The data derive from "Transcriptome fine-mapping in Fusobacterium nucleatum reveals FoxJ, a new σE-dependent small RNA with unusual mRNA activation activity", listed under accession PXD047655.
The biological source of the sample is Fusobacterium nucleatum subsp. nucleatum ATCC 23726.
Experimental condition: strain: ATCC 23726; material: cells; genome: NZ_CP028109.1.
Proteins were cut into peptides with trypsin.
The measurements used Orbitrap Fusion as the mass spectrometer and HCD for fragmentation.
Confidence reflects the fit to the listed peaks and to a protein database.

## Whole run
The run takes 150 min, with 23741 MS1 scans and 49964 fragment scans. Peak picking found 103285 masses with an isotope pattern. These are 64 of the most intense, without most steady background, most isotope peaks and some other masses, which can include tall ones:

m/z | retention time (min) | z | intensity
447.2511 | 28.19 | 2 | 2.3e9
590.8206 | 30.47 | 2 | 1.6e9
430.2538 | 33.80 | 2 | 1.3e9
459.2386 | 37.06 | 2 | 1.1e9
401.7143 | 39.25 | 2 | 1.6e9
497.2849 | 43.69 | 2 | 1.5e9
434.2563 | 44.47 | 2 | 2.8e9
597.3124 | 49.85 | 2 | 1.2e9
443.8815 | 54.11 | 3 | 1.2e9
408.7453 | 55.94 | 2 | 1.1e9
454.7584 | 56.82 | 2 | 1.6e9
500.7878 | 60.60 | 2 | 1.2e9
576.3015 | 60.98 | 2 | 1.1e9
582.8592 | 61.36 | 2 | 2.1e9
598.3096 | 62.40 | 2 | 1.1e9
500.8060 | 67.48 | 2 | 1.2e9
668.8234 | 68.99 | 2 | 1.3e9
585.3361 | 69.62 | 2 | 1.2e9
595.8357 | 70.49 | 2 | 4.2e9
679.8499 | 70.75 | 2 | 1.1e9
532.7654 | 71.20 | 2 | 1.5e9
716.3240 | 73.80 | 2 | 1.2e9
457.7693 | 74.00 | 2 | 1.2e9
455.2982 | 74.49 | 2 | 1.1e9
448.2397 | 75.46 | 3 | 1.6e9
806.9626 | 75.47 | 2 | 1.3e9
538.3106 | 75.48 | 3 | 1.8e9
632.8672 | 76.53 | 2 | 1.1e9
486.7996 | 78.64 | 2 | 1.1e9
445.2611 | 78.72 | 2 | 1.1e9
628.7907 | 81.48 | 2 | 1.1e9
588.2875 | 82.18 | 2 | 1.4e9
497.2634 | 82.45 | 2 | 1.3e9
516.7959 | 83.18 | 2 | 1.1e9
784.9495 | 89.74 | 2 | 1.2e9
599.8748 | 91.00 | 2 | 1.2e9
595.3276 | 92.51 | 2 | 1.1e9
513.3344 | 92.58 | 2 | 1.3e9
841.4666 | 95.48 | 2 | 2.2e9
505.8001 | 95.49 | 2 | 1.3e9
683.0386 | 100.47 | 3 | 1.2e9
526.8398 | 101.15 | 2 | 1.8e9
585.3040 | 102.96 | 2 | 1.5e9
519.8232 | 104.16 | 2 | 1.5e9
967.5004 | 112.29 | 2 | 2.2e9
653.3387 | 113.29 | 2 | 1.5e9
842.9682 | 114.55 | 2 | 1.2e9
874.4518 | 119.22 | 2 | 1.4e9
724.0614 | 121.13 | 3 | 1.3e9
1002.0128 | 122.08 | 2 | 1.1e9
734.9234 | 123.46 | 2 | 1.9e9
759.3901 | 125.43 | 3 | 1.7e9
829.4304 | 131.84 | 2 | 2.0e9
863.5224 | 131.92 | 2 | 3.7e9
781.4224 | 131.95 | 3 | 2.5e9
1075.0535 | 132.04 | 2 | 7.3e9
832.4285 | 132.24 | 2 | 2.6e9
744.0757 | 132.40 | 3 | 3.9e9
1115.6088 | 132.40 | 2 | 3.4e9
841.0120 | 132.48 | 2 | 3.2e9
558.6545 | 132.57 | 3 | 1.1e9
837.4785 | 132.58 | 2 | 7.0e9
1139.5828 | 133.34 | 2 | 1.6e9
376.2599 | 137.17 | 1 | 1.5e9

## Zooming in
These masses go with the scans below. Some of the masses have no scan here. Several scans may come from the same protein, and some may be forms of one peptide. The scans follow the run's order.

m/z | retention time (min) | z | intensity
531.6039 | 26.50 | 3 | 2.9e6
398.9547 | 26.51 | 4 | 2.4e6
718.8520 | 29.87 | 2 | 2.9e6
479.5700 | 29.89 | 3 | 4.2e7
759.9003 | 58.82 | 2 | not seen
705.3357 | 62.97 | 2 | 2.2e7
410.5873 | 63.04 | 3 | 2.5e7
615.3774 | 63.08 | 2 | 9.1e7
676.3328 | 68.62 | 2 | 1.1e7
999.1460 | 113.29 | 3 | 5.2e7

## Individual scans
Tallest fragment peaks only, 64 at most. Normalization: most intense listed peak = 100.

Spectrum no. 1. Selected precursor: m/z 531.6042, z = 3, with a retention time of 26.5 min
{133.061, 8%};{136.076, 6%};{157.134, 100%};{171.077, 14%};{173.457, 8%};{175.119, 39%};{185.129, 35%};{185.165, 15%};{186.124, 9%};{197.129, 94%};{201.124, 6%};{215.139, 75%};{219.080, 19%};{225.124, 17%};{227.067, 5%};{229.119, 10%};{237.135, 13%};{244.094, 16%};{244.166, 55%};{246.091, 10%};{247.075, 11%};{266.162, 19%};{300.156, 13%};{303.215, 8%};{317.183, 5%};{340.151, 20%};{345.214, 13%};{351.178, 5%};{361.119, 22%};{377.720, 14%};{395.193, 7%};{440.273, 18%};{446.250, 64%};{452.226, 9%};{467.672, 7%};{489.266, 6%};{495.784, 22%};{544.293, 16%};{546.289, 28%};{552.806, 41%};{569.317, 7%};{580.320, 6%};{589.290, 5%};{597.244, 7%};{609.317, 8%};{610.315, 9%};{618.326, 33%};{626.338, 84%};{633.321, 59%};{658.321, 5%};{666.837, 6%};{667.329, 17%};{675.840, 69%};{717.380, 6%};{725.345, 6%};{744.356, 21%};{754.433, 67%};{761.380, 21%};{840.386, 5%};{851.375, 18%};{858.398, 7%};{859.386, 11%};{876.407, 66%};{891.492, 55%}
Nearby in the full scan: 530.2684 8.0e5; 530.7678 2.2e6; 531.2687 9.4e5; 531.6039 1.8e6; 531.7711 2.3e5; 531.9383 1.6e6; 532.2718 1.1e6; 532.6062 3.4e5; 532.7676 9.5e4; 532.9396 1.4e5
Proposed peptide: EIDMNVHKGEHKR
Assignment confidence: very strong
Ion assignments: y1 +R = 175.119 | y2 +K = 303.215 | y3 +H = 440.273 | y4 +E = 569.317 | y5 +G = 626.338 | y6 +K = 754.433 | y6^2 = 377.720 | y7 +H = 891.492 | y7^2 = 446.250 | y8^2 +V = 495.784 | y9^2 +N = 552.806 | y10^2 +M = 618.326 | y11^2 +D = 675.840 | y5-17 = 609.317 | y9-17^2 = 544.293 | y11-18^2 = 666.837 | y11-17^2 = 667.329 | b2-18 = 225.124 | b3-18 = 340.151 | a2 = 215.139 | int(KG) = 186.124 | int(ID-28) = 201.124 | int(DM-28) = 219.080 | int(ID) = 229.119 | int(VH) = 237.135 | int(MN) = 246.091 | int(DM) = 247.075 | int(HK) = 266.162 | int(NVH) = 351.178 | int(DMN) = 361.119 | int(HKGE) = 452.226

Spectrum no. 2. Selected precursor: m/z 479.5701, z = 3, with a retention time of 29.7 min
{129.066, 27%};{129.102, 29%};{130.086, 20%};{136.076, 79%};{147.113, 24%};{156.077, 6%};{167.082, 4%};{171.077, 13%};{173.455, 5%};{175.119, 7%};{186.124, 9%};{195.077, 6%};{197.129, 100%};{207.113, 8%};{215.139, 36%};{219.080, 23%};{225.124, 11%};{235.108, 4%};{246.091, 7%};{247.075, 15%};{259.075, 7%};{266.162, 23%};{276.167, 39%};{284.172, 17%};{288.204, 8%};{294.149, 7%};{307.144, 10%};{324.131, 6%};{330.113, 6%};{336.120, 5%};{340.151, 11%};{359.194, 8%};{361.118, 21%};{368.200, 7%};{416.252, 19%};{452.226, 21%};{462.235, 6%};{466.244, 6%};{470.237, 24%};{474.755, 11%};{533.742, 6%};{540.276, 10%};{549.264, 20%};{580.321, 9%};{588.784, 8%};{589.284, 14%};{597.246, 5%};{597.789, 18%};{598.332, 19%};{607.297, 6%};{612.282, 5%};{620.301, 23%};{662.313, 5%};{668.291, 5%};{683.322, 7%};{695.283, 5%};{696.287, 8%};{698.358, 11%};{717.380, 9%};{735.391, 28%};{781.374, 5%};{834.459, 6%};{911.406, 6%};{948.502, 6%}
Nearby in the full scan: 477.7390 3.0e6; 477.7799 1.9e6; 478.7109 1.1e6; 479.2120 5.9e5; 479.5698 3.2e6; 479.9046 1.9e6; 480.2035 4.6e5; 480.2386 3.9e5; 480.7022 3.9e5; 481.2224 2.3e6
Relative to scan 1, this peptide measures about 156.10 Da lighter. Moved by the same mass: that scan's y2 to 147.113 (y1 here), y3 to 284.172 (y2 here), y5 to 470.237 (y4 here), y6 to 598.332 (y5 here), y7 to 735.391 (y6 here).
Proposed peptide: EIDMNVHKGEHK
Assignment confidence: very strong
Ion assignments: y1 +K = 147.113 | y2 +H = 284.172 | y3^2 +E = 207.113 | y4 +G = 470.237 | y5 +K = 598.332 | y6 +H = 735.391 | y6^2 = 368.200 | y7 +V = 834.459 | y8 +N = 948.502 | y8^2 = 474.755 | y9^2 +M = 540.276 | y10^2 +D = 597.789 | y1-18 = 129.102 | y1-17 = 130.086 | y2-18 = 266.162 | y4-18 = 452.226 | y5-18 = 580.321 | y6-18 = 717.380 | y6-18^2 = 359.194 | y8-17^2 = 466.244 | y10-18^2 = 588.784 | b2-18 = 225.124 | b3-18 = 340.151 | a2 = 215.139 | int(GEH) = 324.131 | int(DMN) = 361.118

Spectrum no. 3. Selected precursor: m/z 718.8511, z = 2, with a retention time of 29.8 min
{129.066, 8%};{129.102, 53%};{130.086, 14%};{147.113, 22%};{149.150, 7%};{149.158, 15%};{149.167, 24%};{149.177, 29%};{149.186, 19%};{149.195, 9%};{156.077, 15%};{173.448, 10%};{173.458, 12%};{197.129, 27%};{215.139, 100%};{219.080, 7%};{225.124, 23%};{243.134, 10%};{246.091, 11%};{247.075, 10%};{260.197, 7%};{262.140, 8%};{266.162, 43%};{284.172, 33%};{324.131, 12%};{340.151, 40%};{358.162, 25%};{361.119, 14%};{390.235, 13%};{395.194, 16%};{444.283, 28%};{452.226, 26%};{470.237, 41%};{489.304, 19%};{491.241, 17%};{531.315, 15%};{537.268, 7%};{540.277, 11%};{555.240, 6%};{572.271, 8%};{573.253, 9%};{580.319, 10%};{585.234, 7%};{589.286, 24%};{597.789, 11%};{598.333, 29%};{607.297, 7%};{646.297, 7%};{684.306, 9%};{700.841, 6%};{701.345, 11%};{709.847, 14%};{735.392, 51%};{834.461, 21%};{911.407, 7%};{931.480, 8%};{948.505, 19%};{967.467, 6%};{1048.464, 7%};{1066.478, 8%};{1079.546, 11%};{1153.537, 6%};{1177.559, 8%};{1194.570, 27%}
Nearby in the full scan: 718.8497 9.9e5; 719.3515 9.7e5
Same neutral mass as scan 2, in a different charge state and at about the same time. The peaks in common include scan 2's y2, y4, y5, y6, y7, y8, y9^2 and y10^2.
Proposed peptide: EIDMNVHKGEHK
Assignment confidence: very strong
Ion assignments: y1 +K = 147.113 | y2 +H = 284.172 | y4 +GE = 470.237 | y5 +K = 598.333 | y6 +H = 735.392 | y7 +V = 834.461 | y8 +N = 948.505 | y9 +M = 1079.546 | y9^2 = 540.277 | y10 +D = 1194.570 | y10^2 = 597.789 | b2 +EI = 243.134 | b3 +D = 358.162 | b8 = 967.467 | b10 +GE = 1153.537 | y1-18 = 129.102 | y1-17 = 130.086 | y2-18 = 266.162 | y4-18 = 452.226 | y5-18 = 580.319 | y8-17 = 931.480 | b2-18 = 225.124 | b3-18 = 340.151 | b5-18 = 585.234 | b6-18 = 684.306 | a2 = 215.139 | parent-18^2 = 709.847 | int(DM-28) = 219.080 | int(MN) = 246.091 | int(DM) = 247.075 | int(GEH) = 324.131 | int(DMN) = 361.119

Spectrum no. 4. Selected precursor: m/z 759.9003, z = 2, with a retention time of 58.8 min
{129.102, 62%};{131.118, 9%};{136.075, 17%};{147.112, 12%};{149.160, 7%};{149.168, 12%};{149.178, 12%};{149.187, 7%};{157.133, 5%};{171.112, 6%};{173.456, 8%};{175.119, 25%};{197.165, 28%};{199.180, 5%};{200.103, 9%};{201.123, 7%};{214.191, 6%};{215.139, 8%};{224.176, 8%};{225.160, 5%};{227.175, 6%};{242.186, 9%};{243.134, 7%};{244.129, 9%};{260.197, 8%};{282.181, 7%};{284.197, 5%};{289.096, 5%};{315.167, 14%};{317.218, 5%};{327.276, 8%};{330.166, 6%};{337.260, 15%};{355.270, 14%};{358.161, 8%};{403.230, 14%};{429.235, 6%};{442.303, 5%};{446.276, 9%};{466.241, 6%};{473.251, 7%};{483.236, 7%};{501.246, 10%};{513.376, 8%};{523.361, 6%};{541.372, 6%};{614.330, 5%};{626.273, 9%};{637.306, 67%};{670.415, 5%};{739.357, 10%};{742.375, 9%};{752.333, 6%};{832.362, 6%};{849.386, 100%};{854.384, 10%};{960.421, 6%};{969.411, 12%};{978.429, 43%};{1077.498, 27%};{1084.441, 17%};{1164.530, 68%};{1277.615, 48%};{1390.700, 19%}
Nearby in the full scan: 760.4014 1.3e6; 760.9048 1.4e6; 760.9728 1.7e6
Proposed peptide: KLLSVEPDANYNR
Assignment confidence: very strong
Ion assignments: y1 +R = 175.119 | y5 = 637.306 | y6 +D = 752.333 | y7 +P = 849.386 | y8 +E = 978.429 | y9 +V = 1077.498 | y10 +S = 1164.530 | y11 +L = 1277.615 | y12 +L = 1390.700 | b2 +KL = 242.186 | b3 +L = 355.270 | b4 +S = 442.303 | b5 +V = 541.372 | b6 +E = 670.415 | y7-17 = 832.362 | y8-18 = 960.421 | b2-18 = 224.176 | b2-17 = 225.160 | b3-18 = 337.260 | b5-18 = 523.361 | a2 = 214.191 | a3 = 327.276 | a5 = 513.376 | int(LL-28) = 199.180 | int(LS) = 201.123 | int(LL) = 227.175 | int(LSVE) = 429.235 | imm. Y = 136.075

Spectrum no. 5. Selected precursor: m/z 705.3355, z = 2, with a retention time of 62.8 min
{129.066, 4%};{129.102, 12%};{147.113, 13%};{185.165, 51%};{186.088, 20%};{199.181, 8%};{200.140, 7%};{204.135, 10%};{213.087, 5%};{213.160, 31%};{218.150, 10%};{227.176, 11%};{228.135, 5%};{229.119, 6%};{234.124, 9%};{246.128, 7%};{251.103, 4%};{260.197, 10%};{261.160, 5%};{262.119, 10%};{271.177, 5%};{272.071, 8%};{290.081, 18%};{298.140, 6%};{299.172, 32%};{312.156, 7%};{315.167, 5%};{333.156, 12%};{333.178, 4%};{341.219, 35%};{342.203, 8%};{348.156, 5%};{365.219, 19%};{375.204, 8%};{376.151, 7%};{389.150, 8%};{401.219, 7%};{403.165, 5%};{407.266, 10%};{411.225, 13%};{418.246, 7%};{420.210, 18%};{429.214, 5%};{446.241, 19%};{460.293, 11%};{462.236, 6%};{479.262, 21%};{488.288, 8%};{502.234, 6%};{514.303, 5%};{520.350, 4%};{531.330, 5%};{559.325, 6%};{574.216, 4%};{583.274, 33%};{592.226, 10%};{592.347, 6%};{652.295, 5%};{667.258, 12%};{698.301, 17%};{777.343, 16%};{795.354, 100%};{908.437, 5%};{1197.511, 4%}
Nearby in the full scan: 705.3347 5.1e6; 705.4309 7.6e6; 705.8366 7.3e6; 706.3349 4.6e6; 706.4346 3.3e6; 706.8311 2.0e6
Proposed peptide: IVEC(cam)IPN(deam)YSEGK
Assignment confidence: very strong
Ion assignments: y1 +K = 147.113 | y2 +G = 204.135 | y3 +E = 333.178 | y4 +S = 420.210 | y5 +Y = 583.274 | y6 +N(deam) = 698.301 | y7 +P = 795.354 | y8 +I = 908.437 | y10 +EC(cam) = 1197.511 | b2 +IV = 213.160 | b3 +E = 342.203 | b4 +C(cam) = 502.234 | y1-18 = 129.102 | y3-18 = 315.167 | y7-18 = 777.343 | a2 = 185.165 | int(PN(deam)) = 213.087 | int(VE) = 229.119 | int(YS) = 251.103 | int(EC(cam)-18) = 272.071 | int(EC(cam)) = 290.081 | int(PN(deam)Y) = 376.151 | int(VEC(cam)) = 389.150 | int(EC(cam)I) = 403.165 | int(PN(deam)YSE) = 592.226

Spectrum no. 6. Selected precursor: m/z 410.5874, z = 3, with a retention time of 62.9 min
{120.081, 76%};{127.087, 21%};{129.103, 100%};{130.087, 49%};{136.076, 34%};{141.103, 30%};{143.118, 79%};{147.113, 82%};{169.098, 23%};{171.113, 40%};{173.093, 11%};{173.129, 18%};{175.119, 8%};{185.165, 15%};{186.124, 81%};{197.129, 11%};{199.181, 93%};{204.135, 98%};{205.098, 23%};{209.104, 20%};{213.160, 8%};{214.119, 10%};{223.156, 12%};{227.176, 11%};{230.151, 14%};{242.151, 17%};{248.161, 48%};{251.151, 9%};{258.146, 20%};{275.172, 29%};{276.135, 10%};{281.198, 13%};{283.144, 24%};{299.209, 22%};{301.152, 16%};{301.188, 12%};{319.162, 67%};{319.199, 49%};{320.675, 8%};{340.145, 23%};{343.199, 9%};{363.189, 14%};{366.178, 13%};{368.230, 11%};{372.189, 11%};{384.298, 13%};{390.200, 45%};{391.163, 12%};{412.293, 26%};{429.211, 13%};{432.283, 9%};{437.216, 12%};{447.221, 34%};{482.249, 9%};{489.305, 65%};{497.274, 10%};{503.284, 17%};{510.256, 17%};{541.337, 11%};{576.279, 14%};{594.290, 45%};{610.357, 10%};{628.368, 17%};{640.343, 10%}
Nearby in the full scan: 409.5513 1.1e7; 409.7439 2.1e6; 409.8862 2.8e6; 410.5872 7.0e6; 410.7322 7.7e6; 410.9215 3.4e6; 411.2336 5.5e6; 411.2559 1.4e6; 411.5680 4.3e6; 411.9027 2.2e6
Proposed peptide: KAVIESIGIATK
Assignment confidence: very strong
Ion assignments: y1 +K = 147.113 | y2 +T = 248.161 | y3 +A = 319.199 | y4 +I = 432.283 | y5 +G = 489.305 | b3 +KAV = 299.209 | b4 +I = 412.293 | b5 +E = 541.337 | b6 +S = 628.368 | y1-18 = 129.103 | y1-17 = 130.087 | y2-18 = 230.151 | y3-18 = 301.188 | b3-18 = 281.198 | b3-18^2 = 141.103 | b6-18 = 610.357 | a4 = 384.298 | int(GIA) = 242.151 | int(SIG) = 258.146 | int(GIAT) = 343.199
Probably mixed in: NVGIMAHIDAGK [z=3] - y2 = 204.135 | b2 = 214.119 | y3 = 275.172 | y4 = 390.200 | y5 = 503.284 | y6 = 640.343

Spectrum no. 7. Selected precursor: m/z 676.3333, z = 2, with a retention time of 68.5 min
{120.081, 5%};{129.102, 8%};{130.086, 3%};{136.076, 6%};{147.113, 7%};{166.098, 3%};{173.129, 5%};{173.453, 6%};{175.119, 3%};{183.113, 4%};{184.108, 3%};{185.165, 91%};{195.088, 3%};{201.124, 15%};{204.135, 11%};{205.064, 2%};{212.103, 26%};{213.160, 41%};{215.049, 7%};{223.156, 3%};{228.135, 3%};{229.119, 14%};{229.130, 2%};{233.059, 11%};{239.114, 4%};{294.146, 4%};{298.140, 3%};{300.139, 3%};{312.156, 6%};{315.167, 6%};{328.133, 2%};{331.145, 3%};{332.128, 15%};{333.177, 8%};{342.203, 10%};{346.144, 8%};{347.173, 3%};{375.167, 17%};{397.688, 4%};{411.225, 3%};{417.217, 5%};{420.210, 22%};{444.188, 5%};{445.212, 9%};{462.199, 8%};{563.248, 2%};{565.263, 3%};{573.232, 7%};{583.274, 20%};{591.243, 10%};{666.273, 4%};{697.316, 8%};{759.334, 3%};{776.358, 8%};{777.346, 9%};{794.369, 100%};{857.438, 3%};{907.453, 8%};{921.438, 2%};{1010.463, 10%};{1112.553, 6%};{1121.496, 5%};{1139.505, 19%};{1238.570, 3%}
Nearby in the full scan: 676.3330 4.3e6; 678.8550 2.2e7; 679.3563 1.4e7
Compared with scan 5, the neutral mass is about 58.00 Da lighter. The peaks in common include scan 5's b2, b3, y1, y2, y3, y4 and y5. Moved by the same mass: that scan's y10 to 1139.505.
Proposed peptide: IVECIPNYSEGK
Assignment confidence: very strong
Ion assignments: y1 +K = 147.113 | y2 +G = 204.135 | y3 +E = 333.177 | y4 +S = 420.210 | y5 +Y = 583.274 | y6 +N = 697.316 | y7 +P = 794.369 | y7^2 = 397.688 | y8 +I = 907.453 | y9 +C = 1010.463 | y10 +E = 1139.505 | y11 +V = 1238.570 | b2 +IV = 213.160 | b3 +E = 342.203 | b4 +C = 445.212 | y1-18 = 129.102 | y1-17 = 130.086 | y3-18 = 315.167 | y5-18 = 565.263 | y7-18 = 776.358 | y7-17 = 777.346 | y10-18 = 1121.496 | a2 = 185.165 | a4 = 417.217 | int(PN-28) = 184.108 | int(VE-28) = 201.124 | int(EC-28) = 205.064 | int(PN) = 212.103 | int(EC-18) = 215.049 | int(VE) = 229.119 | int(EC) = 233.059 | int(ECI-18) = 328.133 | int(VEC) = 332.128 | int(ECI) = 346.144 | int(PNY) = 375.167 | int(PNYS) = 462.199 | int(PNYSE) = 591.243 | imm. Y = 136.076

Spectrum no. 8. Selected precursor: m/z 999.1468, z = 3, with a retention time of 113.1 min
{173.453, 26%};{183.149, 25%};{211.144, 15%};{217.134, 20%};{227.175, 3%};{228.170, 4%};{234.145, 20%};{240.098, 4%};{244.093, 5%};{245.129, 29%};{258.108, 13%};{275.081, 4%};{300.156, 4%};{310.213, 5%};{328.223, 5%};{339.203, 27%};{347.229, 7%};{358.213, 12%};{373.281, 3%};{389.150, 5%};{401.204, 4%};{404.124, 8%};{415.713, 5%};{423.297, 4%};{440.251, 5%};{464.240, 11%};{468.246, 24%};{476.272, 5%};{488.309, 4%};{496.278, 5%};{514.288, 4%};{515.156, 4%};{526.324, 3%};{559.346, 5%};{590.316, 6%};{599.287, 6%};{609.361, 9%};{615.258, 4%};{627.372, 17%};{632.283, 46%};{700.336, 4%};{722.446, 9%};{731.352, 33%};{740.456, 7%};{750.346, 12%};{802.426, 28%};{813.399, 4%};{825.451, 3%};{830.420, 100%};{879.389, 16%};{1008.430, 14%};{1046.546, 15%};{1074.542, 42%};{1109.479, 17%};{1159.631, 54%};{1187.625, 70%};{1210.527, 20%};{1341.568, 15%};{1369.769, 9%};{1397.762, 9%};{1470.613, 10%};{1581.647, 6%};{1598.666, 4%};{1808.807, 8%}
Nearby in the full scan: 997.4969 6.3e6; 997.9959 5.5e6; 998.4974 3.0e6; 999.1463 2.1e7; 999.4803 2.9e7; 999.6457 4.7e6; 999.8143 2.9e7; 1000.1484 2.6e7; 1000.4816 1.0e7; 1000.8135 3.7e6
Proposed peptide: RMGATDVVPFLPIQEMTTEEC(cam)NEISK
Assignment confidence: very strong
Ion assignments: y2 +SK = 234.145 | y3 +I = 347.229 | y4 +E = 476.272 | y5 +N = 590.316 | y6 +C(cam) = 750.346 | y7 +E = 879.389 | y8 +E = 1008.430 | y9 +T = 1109.479 | y10 +T = 1210.527 | y11 +M = 1341.568 | y12 +E = 1470.613 | y13 +Q = 1598.666 | y15 +PI = 1808.807 | b6 = 632.283 | b7 +V = 731.352 | b8 +V = 830.420 | b8^2 = 415.713 | b9^2 +P = 464.240 | b10 +F = 1074.542 | b11 +L = 1187.625 | b13 +PI = 1397.762 | y13-17 = 1581.647 | b6-17 = 615.258 | b8-17 = 813.399 | a8 = 802.426 | a10 = 1046.546 | a11 = 1159.631 | a13 = 1369.769 | int(LP-28) = 183.149 | int(LP) = 211.144 | int(PF-28) = 217.134 | int(QE-18) = 240.098 | int(NE) = 244.093 | int(PF) = 245.129 | int(QE) = 258.108 | int(C(cam)N) = 275.081 | int(PIQ) = 339.203 | int(PFL) = 358.213 | int(QEM) = 389.150 | int(EC(cam)N) = 404.124 | int(PIQE) = 468.246 | int(PIQEM) = 599.287 | int(PIQEMT) = 700.336

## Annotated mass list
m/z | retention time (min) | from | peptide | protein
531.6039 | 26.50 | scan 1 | EIDMNVHKGEHKR | ftcD
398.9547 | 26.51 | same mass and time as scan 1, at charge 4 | EIDMNVHKGEHKR | ftcD
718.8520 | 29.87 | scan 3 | EIDMNVHKGEHK | ftcD
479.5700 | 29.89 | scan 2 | EIDMNVHKGEHK | ftcD
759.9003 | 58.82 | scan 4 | KLLSVEPDANYNR | ftcD
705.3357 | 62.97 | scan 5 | IVEC(cam)IPN(deam)YSEGK | ftcD
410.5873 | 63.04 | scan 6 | KAVIESIGIATK | ftcD
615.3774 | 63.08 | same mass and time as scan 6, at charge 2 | KAVIESIGIATK | ftcD
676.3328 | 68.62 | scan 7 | IVECIPNYSEGK | ftcD
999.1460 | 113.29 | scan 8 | RMGATDVVPFLPIQEMTTEEC(cam)NEISK | ftcD

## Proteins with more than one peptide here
- Scans 1, 2, 3, 4, 5, 6, 7 and 8: 6 peptides of glutamate formimidoyltransferase (ftcD, D5RBK0). These scans cover residues 4-15, 34-46 and 60-109 of its 321 residues.